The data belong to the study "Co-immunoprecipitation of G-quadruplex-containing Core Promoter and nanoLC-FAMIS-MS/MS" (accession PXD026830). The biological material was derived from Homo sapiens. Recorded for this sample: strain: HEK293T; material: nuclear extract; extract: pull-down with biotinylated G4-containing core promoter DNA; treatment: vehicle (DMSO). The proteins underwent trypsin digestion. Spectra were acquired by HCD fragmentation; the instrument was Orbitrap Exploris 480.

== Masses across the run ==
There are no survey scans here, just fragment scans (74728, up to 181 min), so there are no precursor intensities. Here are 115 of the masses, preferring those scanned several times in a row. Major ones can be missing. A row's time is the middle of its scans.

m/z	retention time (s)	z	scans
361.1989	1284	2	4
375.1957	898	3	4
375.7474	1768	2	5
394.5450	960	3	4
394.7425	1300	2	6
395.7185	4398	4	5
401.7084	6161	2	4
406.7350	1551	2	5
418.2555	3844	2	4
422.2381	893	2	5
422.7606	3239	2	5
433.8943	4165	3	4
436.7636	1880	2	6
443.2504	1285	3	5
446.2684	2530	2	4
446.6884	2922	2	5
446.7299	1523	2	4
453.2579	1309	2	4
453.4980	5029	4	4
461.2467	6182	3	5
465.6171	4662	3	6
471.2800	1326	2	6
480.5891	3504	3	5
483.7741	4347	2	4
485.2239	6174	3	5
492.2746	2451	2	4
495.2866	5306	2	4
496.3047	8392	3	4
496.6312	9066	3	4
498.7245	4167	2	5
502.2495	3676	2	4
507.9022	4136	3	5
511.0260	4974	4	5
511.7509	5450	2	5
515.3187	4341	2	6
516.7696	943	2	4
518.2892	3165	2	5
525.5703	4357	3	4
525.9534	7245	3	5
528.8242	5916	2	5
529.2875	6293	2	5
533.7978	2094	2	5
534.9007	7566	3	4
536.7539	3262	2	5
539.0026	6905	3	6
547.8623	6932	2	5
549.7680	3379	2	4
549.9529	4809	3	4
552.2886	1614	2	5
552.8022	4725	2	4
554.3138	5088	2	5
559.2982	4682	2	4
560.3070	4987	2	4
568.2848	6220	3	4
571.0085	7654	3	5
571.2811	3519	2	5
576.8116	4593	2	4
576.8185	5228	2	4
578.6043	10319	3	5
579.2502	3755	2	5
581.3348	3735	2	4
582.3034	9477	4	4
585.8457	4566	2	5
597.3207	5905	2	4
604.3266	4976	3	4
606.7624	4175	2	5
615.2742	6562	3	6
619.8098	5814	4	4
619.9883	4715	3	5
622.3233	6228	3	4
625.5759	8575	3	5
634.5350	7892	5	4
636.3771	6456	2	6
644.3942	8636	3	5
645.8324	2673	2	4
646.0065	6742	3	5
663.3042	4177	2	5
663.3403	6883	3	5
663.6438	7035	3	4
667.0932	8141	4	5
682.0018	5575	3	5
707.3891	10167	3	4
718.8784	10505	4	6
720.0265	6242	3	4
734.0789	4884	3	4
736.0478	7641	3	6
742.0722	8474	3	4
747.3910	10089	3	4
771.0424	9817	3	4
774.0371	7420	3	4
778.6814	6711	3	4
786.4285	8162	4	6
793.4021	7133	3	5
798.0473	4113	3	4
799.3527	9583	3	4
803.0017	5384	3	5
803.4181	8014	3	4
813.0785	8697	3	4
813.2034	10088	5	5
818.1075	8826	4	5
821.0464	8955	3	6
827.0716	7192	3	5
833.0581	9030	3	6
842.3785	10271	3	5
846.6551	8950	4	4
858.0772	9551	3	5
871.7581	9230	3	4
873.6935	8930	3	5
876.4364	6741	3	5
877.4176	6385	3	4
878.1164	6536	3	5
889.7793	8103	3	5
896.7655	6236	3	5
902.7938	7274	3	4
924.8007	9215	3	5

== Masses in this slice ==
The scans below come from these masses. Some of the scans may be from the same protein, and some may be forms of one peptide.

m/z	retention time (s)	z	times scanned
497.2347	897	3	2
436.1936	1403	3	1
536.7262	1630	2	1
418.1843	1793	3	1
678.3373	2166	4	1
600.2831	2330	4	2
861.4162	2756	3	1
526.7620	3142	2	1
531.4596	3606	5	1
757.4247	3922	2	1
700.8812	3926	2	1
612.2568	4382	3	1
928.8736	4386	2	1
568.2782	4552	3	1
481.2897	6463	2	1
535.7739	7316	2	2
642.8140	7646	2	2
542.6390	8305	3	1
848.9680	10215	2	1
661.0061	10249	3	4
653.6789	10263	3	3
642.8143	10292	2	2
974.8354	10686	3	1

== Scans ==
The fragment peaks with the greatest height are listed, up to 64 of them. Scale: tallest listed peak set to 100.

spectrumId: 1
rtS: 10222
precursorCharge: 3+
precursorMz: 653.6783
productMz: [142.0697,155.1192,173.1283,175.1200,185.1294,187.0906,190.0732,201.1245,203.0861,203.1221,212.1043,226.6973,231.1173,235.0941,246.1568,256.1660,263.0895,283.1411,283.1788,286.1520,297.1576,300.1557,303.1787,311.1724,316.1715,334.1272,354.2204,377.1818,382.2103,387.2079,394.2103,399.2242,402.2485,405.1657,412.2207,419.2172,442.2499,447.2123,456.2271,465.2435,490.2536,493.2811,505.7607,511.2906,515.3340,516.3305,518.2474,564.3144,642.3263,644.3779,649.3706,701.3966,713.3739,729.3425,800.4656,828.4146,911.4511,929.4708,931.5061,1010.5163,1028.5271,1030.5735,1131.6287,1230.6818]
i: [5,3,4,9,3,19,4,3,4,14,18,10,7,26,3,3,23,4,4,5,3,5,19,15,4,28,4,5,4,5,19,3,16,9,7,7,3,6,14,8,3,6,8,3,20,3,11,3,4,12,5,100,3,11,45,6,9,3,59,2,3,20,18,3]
Top hit: MMAIAPNVTVMVGELVGAR
Estimated confidence: 0.99
Protein: Nucleolar protein 58 (NOP58, Q9Y2X3)
Ion assignments: y7 at 701.40; y9 at 931.51; y8 at 800.47; b3 at 334.13; a2 at 235.09; b2 at 263.09; y10 at 1030.57; y5 at 515.33; y3 at 303.18; internal PN at 212.10; y11 at 1131.63; y4 at 402.25; internal PNV at 311.17; internal VM-CO at 203.12; y6 at 644.38; b5 at 518.25; b7 at 729.34; b9-H2O at 911.45; y1 at 175.12; internal VM at 231.12; internal PNVT at 412.22; a4 at 419.22; b8 at 828.41; b4 at 447.21; internal MAIA at 387.21; y3-NH3 at 286.15; internal GEL at 300.16; internal APN at 283.14; internal APNV at 382.21; internal MA at 203.09; internal VT-CO at 173.13; internal MAI at 316.17; internal PNVTVM at 642.33; b10 at 1028.53; internal AI at 185.13; internal VGEL at 399.22; a5 at 490.25; internal VT at 201.12; internal PNVTV at 511.29; b9 at 929.47; y12 at 1230.68; y2 at 246.16; internal AIA at 256.17; b10-H2O at 1010.52

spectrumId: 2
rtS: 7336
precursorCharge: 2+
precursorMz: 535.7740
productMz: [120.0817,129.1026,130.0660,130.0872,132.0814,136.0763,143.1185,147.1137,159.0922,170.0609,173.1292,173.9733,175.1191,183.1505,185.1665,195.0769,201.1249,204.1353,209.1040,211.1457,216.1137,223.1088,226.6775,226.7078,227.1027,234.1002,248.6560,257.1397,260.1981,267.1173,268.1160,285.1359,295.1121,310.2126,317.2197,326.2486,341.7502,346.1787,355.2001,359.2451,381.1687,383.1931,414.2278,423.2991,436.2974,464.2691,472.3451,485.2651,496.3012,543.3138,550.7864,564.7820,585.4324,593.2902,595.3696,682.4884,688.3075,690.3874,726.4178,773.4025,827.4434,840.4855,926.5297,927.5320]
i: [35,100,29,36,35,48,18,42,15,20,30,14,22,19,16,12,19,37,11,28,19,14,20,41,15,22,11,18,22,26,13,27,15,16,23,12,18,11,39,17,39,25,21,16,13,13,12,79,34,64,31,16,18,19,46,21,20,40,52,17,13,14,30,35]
Top hit: GWHFPELGK
Estimated confidence: 0.99
Protein: Nucleolar protein 58 (NOP58, Q9Y2X3)
Ion assignments: y1-H2O at 129.10; y5 at 543.31; y1 at 147.11; y6 at 690.39; b3 at 381.17; y2 at 204.14; y1-NH3 at 130.09; F immonium at 120.08; y3 at 317.22; y7 2+ at 414.23; a2 at 216.11; W immonium at 159.09; y7 at 827.44

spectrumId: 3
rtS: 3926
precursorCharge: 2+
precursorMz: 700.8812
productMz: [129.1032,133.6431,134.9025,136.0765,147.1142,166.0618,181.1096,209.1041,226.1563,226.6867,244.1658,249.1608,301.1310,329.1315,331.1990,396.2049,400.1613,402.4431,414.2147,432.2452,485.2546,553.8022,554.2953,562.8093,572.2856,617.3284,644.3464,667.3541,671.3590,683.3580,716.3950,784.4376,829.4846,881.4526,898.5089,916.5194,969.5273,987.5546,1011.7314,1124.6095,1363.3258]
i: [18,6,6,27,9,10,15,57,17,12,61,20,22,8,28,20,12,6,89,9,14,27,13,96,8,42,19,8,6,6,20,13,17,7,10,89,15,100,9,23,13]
Top hit: IYHASLVGQTSPK
Estimated confidence: 0.99
Protein: Nucleolar protein 58 (NOP58, Q9Y2X3)
Ion assignments: y10 at 987.55; y11 2+ at 562.81; b3 at 414.21; y9 at 916.52; y2 at 244.17; internal HA at 209.10; y6 at 617.33; y3 at 331.20; y11-H2O 2+ at 553.80; Y immonium at 136.08; y11 at 1124.61; internal YH at 301.13; y7 at 716.40; a2 at 249.16; b3-H2O at 396.20; y12 2+ at 644.35; y1-H2O at 129.10; y8 at 829.48; y2-H2O at 226.16; internal HA-CO at 181.11; b9 at 969.53; b4 at 485.25; y11-NH3 2+ at 554.30; b7 at 784.44; y9-H2O at 898.51; y1 at 147.11; y4 at 432.25; b6-H2O at 667.35; b5 at 572.29

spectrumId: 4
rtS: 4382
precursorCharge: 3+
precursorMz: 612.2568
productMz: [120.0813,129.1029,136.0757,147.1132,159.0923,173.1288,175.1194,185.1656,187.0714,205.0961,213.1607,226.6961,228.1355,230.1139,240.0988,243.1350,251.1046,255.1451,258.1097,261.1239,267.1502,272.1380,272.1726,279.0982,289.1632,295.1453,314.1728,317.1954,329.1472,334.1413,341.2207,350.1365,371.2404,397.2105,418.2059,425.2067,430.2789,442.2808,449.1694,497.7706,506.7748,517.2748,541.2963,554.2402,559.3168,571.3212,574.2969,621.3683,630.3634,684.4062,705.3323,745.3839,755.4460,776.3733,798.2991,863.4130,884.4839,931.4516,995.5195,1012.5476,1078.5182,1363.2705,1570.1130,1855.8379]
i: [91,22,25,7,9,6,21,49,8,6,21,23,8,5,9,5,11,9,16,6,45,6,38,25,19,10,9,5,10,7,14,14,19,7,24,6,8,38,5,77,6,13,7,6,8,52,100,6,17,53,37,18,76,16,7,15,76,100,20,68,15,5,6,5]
Top hit: YDAFGEDSSSAMGVENR
Estimated confidence: 0.99
Protein: Nucleolar protein 58 (NOP58, Q9Y2X3)
Ion assignments: y5 at 574.30; F immonium at 120.08; y6 at 705.33; Y immonium at 136.08; b2 at 279.10; y3 at 418.21; y1 at 175.12; y2 at 289.16; y7 at 776.37; y8 at 863.41; b3 at 350.14; y4 at 517.27; a2 at 251.10; internal DAF at 334.14; b7 at 798.30; y2-NH3 at 272.14; internal FGED at 449.17
Likely interfering peptide: LVQEALEAVPR [z=2] - b2 at 213.16; y2 at 272.17; b3 at 341.22; y3 at 371.24; y4 at 442.28; b5 at 541.30; y5 at 571.32; y6 at 684.41; y7 at 755.45; y8 at 884.48; y9 at 1012.55

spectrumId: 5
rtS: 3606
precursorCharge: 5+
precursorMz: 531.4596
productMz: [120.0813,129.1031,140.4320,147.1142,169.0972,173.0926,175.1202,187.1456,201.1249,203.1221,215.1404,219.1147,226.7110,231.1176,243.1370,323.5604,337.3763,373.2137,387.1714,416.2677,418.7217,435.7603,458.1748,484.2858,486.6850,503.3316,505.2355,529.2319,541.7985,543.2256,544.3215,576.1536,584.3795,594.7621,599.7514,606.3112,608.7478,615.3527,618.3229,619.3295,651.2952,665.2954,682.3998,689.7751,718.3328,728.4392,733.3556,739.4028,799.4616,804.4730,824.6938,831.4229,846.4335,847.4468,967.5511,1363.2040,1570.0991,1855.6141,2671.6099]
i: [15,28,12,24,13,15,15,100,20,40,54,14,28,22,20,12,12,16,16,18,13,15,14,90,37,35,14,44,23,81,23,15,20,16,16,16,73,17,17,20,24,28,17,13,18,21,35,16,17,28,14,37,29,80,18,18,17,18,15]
Top hit: DHMC[+57.0215]HPHGIMIIEDPAALNKPEK
Estimated confidence: 0.99
Protein: HMG box transcription factor BBX (BBX, Q8WY36)
Ion assignments: y9 2+ at 484.29; b9 2+ at 543.23; b10 2+ at 608.75; b8 2+ at 486.69; b11 2+ at 665.30; y1-H2O at 129.10; y1 at 147.11; y10 2+ at 541.80; y6 at 728.44; y9 at 967.55; b19 3+ at 718.33; y5 at 615.35; y7 at 799.46; b10-H2O 2+ at 599.75; y11 2+ at 606.31; y3 at 373.21; y8 2+ at 435.76; b7 2+ at 458.17

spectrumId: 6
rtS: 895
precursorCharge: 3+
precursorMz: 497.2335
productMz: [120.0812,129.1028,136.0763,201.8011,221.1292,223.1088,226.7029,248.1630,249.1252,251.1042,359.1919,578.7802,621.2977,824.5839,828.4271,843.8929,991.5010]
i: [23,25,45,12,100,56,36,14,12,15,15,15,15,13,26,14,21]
Top hit: TFSYYADKHETK
Estimated confidence: 0.90
Protein: Pleckstrin homology-like domain family B member 2 (PHLDB2, Q86SQ0)
Ion assignments: a2 at 221.13; internal SY-CO at 223.11; Y immonium at 136.08; y7 at 828.43; y1-H2O at 129.10; F immonium at 120.08; y8 at 991.50; internal SY at 251.10; y3-H2O at 359.19; y10 2+ at 621.30; y2 at 248.16; b2 at 249.13

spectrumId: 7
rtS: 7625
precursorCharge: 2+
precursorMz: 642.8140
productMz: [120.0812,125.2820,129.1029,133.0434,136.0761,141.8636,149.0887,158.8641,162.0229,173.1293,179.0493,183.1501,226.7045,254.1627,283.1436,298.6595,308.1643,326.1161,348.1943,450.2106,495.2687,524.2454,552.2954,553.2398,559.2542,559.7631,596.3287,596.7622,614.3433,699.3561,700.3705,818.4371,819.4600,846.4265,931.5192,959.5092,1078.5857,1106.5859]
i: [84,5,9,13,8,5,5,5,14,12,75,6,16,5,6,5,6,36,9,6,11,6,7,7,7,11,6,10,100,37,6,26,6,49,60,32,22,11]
Top hit: RPM[+15.9949]NAFLLFC[+57.0215]
Estimated confidence: 0.98
Protein: HMG box transcription factor BBX (BBX, Q8WY36)
Ion assignments: F immonium at 120.08; y1 at 179.05; a8 at 931.52; b7 at 846.43; y5 at 699.36; y2 at 326.12; b8 at 959.51; a7 at 818.44; a9 at 1078.59; C(cam) immonium at 133.04; b9 at 1106.59; y4 at 552.30; b2 at 254.16

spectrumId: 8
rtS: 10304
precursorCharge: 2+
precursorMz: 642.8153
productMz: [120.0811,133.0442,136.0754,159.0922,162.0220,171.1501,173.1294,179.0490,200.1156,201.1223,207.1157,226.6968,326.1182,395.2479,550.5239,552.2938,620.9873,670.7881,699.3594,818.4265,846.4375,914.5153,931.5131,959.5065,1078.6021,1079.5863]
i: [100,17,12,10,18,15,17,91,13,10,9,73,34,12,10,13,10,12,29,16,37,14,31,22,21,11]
The same precursor as scan 7, but 45 min later. Shared peaks include that scan's b7, b8, y1, y2, y4 and y5.
Top hit: RPM[+15.9949]NAFLLFC[+57.0215]
Estimated confidence: 0.98
Protein: HMG box transcription factor BBX (BBX, Q8WY36)
Ion assignments: F immonium at 120.08; y1 at 179.05; b7 at 846.44; y2 at 326.12; y5 at 699.36; b8 at 959.51; C(cam) immonium at 133.04; y4 at 552.29

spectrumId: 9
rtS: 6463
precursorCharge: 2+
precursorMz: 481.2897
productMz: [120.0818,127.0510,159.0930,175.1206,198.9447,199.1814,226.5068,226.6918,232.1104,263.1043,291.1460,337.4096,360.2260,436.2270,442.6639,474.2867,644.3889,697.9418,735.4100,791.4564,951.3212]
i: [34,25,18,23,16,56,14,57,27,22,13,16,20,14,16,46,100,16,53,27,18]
Top hit: VFARGKQR
Estimated confidence: 0.35
Protein: Kazrin (KAZN, Q674X7), if the peptide is right
Ion assignments: y5 at 644.39; b4 at 474.29; F immonium at 120.08; y1 at 175.12

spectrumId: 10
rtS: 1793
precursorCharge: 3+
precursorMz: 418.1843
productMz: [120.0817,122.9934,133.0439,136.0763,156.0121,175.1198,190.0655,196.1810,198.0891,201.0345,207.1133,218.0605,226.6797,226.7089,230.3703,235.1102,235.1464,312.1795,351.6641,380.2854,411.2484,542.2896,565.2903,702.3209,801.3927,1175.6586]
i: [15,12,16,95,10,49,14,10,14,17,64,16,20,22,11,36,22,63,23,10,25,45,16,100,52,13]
Top hit: GC[+57.0215]AYVC[+57.0215]MVHR
Estimated confidence: 0.99
Protein: SR-related and CTD-associated factor 8 (SCAF8, Q9UPN6)
Ion assignments: y5 at 702.32; Y immonium at 136.08; internal AY-CO at 207.11; y2 at 312.18; y6 at 801.39; y1 at 175.12; y4 at 542.29; internal AY at 235.11; y3 at 411.25; y5 2+ at 351.66; C(cam) immonium at 133.04; b2 at 218.06; a2 at 190.07

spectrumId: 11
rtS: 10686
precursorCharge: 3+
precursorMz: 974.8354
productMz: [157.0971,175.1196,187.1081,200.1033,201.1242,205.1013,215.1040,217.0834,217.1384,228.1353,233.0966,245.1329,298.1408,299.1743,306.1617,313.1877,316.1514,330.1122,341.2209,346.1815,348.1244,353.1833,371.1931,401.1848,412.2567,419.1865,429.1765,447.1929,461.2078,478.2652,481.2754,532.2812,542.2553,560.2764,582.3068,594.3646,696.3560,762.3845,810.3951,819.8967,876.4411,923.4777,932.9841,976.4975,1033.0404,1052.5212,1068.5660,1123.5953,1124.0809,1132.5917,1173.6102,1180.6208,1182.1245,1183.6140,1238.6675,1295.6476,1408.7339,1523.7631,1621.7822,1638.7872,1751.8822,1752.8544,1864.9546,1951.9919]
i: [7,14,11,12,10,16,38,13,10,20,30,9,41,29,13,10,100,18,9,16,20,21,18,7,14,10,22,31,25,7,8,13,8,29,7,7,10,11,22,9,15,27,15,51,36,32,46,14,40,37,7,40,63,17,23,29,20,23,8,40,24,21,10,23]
Top hit: VDTMIVQAISLLDDLDKELNNYIMR
Estimated confidence: 0.99
Protein: Nucleolar protein 58 (NOP58, Q9Y2X3)
Ion assignments: b3 at 316.15; y20 2+ at 1182.12; y16 2+ at 976.50; y18 2+ at 1068.57; b3-H2O at 298.14; y19-NH3 2+ at 1124.08; y9 at 1180.62; y13 at 1638.79; b2 at 215.10; y19 2+ at 1132.59; y17 2+ at 1033.04; y8 at 1052.52; b4 at 447.19; internal TM at 233.10; internal VQA at 299.17; b5 at 560.28; y10 at 1295.65; y7 at 923.48; internal DTMI at 461.21; y14 at 1751.88; y21 2+ at 1238.67; y16 at 1951.99; y12 at 1523.76; y6 at 810.40; y11 at 1408.73; internal DTM at 348.12; internal VQ at 228.14; internal DTM-H2O at 330.11; internal TM-CO at 205.10; internal TMI at 346.18; y15 2+ at 932.98; y14 2+ at 876.44; y19-H2O 2+ at 1123.60; y1 at 175.12; internal IVQA at 412.26; y2 at 306.16; a5 at 532.28; internal DT at 217.08; internal QA at 200.10; a2 at 187.11; y12 2+ at 762.38; y5 at 696.36; internal MI-CO at 217.14; y15 at 1864.95; internal QAI at 313.19; internal IS at 201.12; internal MI at 245.13; y13 2+ at 819.90; internal IVQ at 341.22; y20-NH3 2+ at 1173.61; y4 at 582.31

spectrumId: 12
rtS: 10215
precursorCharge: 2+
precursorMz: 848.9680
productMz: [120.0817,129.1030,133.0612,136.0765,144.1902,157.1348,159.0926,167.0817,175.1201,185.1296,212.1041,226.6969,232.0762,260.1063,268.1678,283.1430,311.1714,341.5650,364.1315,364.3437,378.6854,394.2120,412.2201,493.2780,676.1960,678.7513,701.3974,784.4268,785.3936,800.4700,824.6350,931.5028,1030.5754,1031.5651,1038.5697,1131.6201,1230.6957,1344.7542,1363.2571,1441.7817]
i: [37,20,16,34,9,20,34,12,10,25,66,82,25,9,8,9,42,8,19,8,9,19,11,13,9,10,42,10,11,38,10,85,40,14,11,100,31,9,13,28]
Against scan 1, the neutral mass is about 262.09 Da lighter. Recurring here: scan 1's y1, y7, y8, y9, y10, y11 and y12.
Top hit: AIAPNVTVMVGELVGAR
Estimated confidence: 0.90
Protein: Nucleolar protein 58 (NOP58, Q9Y2X3)
Ion assignments: y11 at 1131.62; y9 at 931.50; internal PN at 212.10; internal PNV at 311.17; y7 at 701.40; y10 at 1030.58; y8 at 800.47; y12 at 1230.70; y14 at 1441.78; b2 at 185.13; a2 at 157.13; internal PNVT at 412.22; y1 at 175.12; y13 at 1344.75; internal APN at 283.14

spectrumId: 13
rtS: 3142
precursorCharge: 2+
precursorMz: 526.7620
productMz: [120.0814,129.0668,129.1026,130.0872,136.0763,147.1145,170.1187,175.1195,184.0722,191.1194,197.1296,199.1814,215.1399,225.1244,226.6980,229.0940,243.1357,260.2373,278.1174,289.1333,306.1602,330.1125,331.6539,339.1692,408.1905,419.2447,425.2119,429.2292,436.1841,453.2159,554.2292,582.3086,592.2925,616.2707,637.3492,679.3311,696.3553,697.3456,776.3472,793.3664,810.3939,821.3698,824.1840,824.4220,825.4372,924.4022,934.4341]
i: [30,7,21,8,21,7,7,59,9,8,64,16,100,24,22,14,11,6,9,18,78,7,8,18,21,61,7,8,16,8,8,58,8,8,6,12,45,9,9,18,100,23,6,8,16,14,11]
Against scan 11, the neutral mass is about 1869.97 Da lighter. Shared peaks include that scan's y1, y2, y4, y5 and y6.
Top hit: ELNNYIMR
Estimated confidence: 0.99
Protein: Nucleolar protein 58 (NOP58, Q9Y2X3)
Ion assignments: a2 at 215.14; y6 at 810.39; y2 at 306.16; y3 at 419.24; y1 at 175.12; y4 at 582.31; y5 at 696.36; b2-H2O at 225.12; Y immonium at 136.08; b3-H2O at 339.17; y6-NH3 at 793.37; y2-NH3 at 289.13; internal NN at 229.09; y5-NH3 at 679.33; b2 at 243.14; b5-H2O at 616.27

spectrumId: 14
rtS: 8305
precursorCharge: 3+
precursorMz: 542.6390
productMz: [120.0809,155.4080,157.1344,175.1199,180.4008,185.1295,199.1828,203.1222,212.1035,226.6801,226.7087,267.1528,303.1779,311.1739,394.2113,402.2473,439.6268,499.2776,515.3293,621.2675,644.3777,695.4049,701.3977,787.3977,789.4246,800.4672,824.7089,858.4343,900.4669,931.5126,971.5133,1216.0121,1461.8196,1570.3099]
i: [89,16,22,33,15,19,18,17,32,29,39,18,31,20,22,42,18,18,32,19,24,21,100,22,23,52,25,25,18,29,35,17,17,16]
Against scan 12, this peptide measures about 71.03 Da lighter. The peaks in common include scan 12's y1, y7, y8 and y9.
Top hit: IAPNVTVMVGELVGAR
Estimated confidence: 0.99
Protein: Nucleolar protein 58 (NOP58, Q9Y2X3)
Ion assignments: y7 at 701.40; y8 at 800.47; y4 at 402.25; y1 at 175.12; y5 at 515.33; internal PN at 212.10; y3 at 303.18; y9 at 931.51; y6 at 644.38; a2 at 157.13; b7 at 695.40; internal PNV at 311.17; b2 at 185.13

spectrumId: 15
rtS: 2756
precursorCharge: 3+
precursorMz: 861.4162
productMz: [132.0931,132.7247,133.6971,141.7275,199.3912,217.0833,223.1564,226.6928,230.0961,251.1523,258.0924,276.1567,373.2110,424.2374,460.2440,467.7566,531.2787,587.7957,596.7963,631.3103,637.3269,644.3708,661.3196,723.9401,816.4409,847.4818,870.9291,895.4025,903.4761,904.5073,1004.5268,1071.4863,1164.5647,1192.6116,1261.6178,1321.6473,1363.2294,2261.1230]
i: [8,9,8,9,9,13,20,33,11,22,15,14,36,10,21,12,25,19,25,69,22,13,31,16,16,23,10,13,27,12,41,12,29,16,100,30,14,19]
Top hit: HIKEEPLSEEEPC[+57.0215]TSTAIASPEK
Estimated confidence: 0.99
Protein: Nucleolar protein 58 (NOP58, Q9Y2X3)
Ion assignments: y12 at 1261.62; y12 2+ at 631.31; y10 at 1004.53; y3 at 373.21; b11 2+ at 661.32; b11 at 1321.65; y11 at 1164.56; y9 at 903.48; b10 2+ at 596.80; y5 at 531.28; b7 at 847.48; b2 at 251.15; b5 at 637.33; y4 at 460.24; a2 at 223.16; b10-H2O 2+ at 587.80; y8 at 816.44; internal PC[+57.0215] at 258.09; y2 at 276.16; internal SE at 217.08; y6 at 644.37; b8 2+ at 467.76; internal PC[+57.0215]-CO at 230.10; b7 2+ at 424.24

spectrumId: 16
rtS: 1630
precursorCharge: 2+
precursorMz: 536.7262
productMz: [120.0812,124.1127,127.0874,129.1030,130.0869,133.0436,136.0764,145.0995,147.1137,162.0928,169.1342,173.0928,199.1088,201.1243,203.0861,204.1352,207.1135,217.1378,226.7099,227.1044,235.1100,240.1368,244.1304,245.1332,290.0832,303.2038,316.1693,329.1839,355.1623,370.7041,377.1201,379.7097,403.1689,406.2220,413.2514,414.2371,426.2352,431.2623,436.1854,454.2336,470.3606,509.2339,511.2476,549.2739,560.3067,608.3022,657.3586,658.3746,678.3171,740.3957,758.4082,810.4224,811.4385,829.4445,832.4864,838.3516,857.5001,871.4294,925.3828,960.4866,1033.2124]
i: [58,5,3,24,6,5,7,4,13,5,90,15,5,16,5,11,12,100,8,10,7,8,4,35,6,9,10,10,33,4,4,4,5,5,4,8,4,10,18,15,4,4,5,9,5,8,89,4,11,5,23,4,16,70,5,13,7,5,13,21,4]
Top hit: FSC[+57.0215]EIC[+57.0215]EK
Estimated confidence: 0.99
Protein: Zinc finger and BTB domain-containing protein 47 (ZBTB47, Q9UFB7) (or a close relative)
Ion assignments: F immonium at 120.08; y1-H2O at 129.10; y3 at 436.19; y1 at 147.11; y6 at 838.35; y7 at 925.38; a2 at 207.11; y5 at 678.32; y4 at 549.27; b2 at 235.11; y1-NH3 at 130.09; C(cam) immonium at 133.04
Likely interfering peptide: IMATPEQVGK [z=2] - y2 at 204.14; b2 at 245.13; y3 at 303.20; b3 at 316.17; y4 at 431.26; y5 at 560.31; y6 at 657.36; y7 at 758.41; y8 at 829.44; y9 at 960.49

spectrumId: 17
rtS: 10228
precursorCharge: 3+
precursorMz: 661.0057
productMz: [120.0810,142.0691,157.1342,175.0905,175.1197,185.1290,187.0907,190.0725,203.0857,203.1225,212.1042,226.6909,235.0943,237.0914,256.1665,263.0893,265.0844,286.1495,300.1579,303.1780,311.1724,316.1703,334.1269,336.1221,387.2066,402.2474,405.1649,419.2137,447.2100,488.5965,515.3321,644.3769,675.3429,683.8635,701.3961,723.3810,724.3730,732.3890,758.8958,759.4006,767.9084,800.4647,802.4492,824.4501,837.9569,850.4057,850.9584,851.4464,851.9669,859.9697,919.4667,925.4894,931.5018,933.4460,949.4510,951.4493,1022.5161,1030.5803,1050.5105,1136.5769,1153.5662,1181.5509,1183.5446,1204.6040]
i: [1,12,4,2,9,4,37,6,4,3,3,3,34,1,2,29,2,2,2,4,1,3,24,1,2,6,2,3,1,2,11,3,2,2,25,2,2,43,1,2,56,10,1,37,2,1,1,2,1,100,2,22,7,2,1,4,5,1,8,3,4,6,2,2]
Top hit: not identified

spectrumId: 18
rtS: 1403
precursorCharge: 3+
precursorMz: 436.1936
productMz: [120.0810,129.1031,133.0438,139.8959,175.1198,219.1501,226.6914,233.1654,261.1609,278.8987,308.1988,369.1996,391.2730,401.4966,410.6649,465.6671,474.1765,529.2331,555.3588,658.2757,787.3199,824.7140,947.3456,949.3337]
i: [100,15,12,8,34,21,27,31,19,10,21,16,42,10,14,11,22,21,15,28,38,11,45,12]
Top hit: LFVC[+57.0215]EEC[+57.0215]GHR
Estimated confidence: 0.99
Protein: Zinc finger and BTB domain-containing protein 48 (ZBTB48, P10074)
Ion assignments: F immonium at 120.08; y7 at 947.35; y6 at 787.32; y1 at 175.12; a2 at 233.17; y5 at 658.28; y7 2+ at 474.18; y4 at 529.23; b2 at 261.16; y3 at 369.20; C(cam) immonium at 133.04; y7-NH3 2+ at 465.67

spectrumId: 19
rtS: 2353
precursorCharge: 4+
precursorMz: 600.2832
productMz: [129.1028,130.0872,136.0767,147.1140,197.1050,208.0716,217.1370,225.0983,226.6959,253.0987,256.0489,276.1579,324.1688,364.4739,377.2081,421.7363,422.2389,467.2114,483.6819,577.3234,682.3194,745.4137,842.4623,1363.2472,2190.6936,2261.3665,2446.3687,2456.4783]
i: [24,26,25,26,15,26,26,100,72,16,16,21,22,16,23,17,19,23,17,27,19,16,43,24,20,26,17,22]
Top hit: SHVETAGHNIDTC[+57.0215]YHVSITEK
Estimated confidence: 0.90
Protein: Pleckstrin homology-like domain family B member 2 (PHLDB2, Q86SQ0)
Ion assignments: b2 at 225.10; y5 at 577.32; y1 at 147.11; y1-NH3 at 130.09; Y immonium at 136.08; y1-H2O at 129.10; b9 2+ at 467.21; y3 at 377.21; b3 at 324.17; y2 at 276.16; b7 at 682.32; a2 at 197.11

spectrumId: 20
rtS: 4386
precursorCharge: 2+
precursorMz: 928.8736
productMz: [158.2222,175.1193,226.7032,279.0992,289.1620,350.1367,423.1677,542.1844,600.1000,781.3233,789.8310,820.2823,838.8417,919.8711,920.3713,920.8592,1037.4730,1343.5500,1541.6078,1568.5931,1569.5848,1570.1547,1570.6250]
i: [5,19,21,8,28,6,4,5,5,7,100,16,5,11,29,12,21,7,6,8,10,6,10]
Top hit: YDAFGEDSSSAMGVENR with a sodium ion in place of a proton (+21.982 Da) (unlocalised)
Estimated confidence: 0.40
Protein: Nucleolar protein 58 (NOP58, Q9Y2X3), if the peptide is right
Ion assignments: y15 2+ at 789.83; precursor-NH3 2+ at 920.37; y2 at 289.16; y10 at 1037.47; y1 at 175.12; b7 at 820.28; precursor-H2O 2+ at 919.87; b15 iso1 at 1569.58; b2 at 279.10; b15 at 1568.59; y15-NH3 2+ at 781.32; b3 at 350.14

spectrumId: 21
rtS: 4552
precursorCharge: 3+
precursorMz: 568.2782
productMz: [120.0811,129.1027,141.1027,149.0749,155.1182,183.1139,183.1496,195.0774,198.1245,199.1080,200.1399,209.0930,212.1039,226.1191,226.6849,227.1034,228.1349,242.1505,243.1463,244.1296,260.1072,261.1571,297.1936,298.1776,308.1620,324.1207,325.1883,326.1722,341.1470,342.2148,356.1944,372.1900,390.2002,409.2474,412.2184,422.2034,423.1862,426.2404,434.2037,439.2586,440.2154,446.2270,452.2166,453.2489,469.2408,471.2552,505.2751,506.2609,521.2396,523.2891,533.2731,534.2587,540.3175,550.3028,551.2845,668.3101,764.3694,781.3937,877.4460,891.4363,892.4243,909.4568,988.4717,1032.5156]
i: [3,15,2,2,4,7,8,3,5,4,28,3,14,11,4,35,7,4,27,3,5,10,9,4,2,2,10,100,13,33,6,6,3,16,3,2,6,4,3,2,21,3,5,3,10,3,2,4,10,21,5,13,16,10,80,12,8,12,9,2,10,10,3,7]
Top hit: not identified
Several fragments fit a peptide of similar m/z: NLQLFMENK [z=2] - b2 at 228.13; y2 at 261.16; b3 at 356.19; y3 at 390.20; y4 at 521.24; y5 at 668.31; y6 at 781.39

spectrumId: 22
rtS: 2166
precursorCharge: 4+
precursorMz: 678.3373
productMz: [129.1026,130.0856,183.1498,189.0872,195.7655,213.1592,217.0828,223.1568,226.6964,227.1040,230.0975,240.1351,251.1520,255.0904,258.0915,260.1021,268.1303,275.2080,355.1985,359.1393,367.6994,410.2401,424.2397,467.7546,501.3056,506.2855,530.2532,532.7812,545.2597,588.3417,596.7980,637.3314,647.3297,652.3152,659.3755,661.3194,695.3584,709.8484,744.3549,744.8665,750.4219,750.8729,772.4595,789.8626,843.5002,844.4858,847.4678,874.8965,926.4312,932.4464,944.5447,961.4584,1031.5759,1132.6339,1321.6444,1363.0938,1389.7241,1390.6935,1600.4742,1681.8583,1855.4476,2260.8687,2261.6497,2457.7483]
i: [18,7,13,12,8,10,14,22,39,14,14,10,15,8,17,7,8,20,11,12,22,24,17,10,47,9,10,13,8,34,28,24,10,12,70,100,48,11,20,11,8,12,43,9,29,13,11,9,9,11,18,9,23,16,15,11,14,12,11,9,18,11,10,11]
Against scan 15, the neutral mass is about 128.09 Da heavier. Recurring here: that scan's b2, b5, b7, b7 2+, b8 2+, b10 2+, b11 and b11 2+. Shifted by that mass: that scan's y3 to 501.31 (y4 here), y4 to 588.34 (y5 here), y5 to 659.38 (y6 here), y6 to 772.46 (y7 here), y8 to 944.54 (y9 here).
Top hit: HIKEEPLSEEEPC[+57.0215]TSTAIASPEKK
Estimated confidence: 0.99
Protein: Nucleolar protein 58 (NOP58, Q9Y2X3)
Ion assignments: b11 2+ at 661.32; y6 at 659.38; y13 2+ at 695.36; y4 at 501.31; y7 at 772.46; y5 at 588.34; y8 at 843.50; b10 2+ at 596.80; b5 at 637.33; y10 at 1031.58; b6 2+ at 367.70; a2 at 223.16; y2 at 275.21; y9 at 944.54; y1-H2O at 129.10; internal PC[+57.0215] at 258.09; b7 2+ at 424.24; y11 at 1132.63; b11 at 1321.64; b2 at 251.15; internal SE at 217.08; y13 at 1389.72; internal EP at 227.10; internal PC[+57.0215]-CO at 230.10; internal PC[+57.0215]T at 359.14; internal TS at 189.09; y14-H2O 2+ at 750.87; b11-H2O 2+ at 652.32; b7 at 847.47; b12 2+ at 709.85; internal PEK at 355.20; y17 2+ at 932.45; b8 2+ at 467.75; b15-H2O 2+ at 874.90; b13 2+ at 789.86; y1-NH3 at 130.09

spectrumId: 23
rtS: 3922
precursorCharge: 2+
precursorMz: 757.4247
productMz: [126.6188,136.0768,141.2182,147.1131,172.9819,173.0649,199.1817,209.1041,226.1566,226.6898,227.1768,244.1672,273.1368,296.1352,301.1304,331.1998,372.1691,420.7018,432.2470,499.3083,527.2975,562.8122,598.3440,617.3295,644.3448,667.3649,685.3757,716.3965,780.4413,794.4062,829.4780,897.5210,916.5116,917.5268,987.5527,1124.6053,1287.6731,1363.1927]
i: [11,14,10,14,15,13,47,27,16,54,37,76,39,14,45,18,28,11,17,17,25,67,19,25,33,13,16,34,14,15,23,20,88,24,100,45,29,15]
Relative to scan 3, the neutral mass is about 113.09 Da heavier. Shared peaks include that scan's y6, y7, y8, y9, y10, y11, y11 2+ and y12 2+. Moved by the same mass: scan 3's b3 to 527.30 (b4 here), b4 to 598.34 (b5 here), b5 to 685.38 (b6 here), b7 to 897.52 (b8 here).
Top hit: LIYHASLVGQTSPK
Estimated confidence: 0.99
Protein: Nucleolar protein 58 (NOP58, Q9Y2X3)
Ion assignments: y10 at 987.55; y9 at 916.51; y2 at 244.17; y11 2+ at 562.81; a2 at 199.18; internal YH at 301.13; y11 at 1124.61; internal YH-CO at 273.14; b2 at 227.18; y7 at 716.40; y12 2+ at 644.34; y12 at 1287.67; internal YHA at 372.17; internal HA at 209.10; y6 at 617.33; b4 at 527.30; y8 at 829.48; b8 at 897.52; b5 at 598.34; y3 at 331.20; a4 at 499.31; y4 at 432.25; y2-H2O at 226.16; b6 at 685.38; Y immonium at 136.08; b7-H2O at 780.44; internal HAS at 296.14; y1 at 147.11; b6-H2O at 667.36

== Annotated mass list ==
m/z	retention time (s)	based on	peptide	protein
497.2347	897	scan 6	TFSYYADKHETK	PHLDB2
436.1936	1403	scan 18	LFVC[+57.0215]EEC[+57.0215]GHR	ZBTB48
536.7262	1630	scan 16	FSC[+57.0215]EIC[+57.0215]EK	ZBTB47 (or a close relative)
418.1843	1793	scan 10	GC[+57.0215]AYVC[+57.0215]MVHR	SCAF8
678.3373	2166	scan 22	HIKEEPLSEEEPC[+57.0215]TSTAIASPEKK	NOP58
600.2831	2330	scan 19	SHVETAGHNIDTC[+57.0215]YHVSITEK	PHLDB2
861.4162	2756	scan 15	HIKEEPLSEEEPC[+57.0215]TSTAIASPEK	NOP58
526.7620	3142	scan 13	ELNNYIMR	NOP58
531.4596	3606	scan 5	DHMC[+57.0215]HPHGIMIIEDPAALNKPEK	BBX
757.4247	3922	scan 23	LIYHASLVGQTSPK	NOP58
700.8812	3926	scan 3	IYHASLVGQTSPK	NOP58
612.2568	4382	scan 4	YDAFGEDSSSAMGVENR	NOP58
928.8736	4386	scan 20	YDAFGEDSSSAMGVENR with a sodium ion in place of a proton (+21.982 Da); the site is not settled (only a guess)	NOP58, if the peptide is right
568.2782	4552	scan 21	unknown	-
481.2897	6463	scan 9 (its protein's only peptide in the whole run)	VFARGKQR (only a guess)	KAZN, if the peptide is right (rests on one peptide)
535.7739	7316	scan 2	GWHFPELGK	NOP58
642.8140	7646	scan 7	RPM[+15.9949]NAFLLFC[+57.0215]	BBX
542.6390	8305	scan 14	IAPNVTVMVGELVGAR	NOP58
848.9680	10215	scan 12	AIAPNVTVMVGELVGAR	NOP58
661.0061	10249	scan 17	unknown	-
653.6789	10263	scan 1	MMAIAPNVTVMVGELVGAR	NOP58
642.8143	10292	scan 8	RPM[+15.9949]NAFLLFC[+57.0215]	BBX
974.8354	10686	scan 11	VDTMIVQAISLLDDLDKELNNYIMR	NOP58

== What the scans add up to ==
- Scans 1, 2, 3, 4, 11, 12, 13, 14, 15, 22 and 23: 11 peptides of Nucleolar protein 58 (NOP58, Q9Y2X3). These scans cover residues 158-182, 188-196, 279-297, 340-353, 372-388 and 495-518 of its 529 residues. Scan 20 may belong here too.
- Scans 5, 7 and 8: 2 peptides of HMG box transcription factor BBX (BBX, Q8WY36). These scans cover residues 82-91 and 427-449 of its 941 residues.
- Scans 6 and 19: 2 peptides of Pleckstrin homology-like domain family B member 2 (PHLDB2, Q86SQ0). These scans cover residues 1124-1144 and 1173-1184 of its 1253 residues.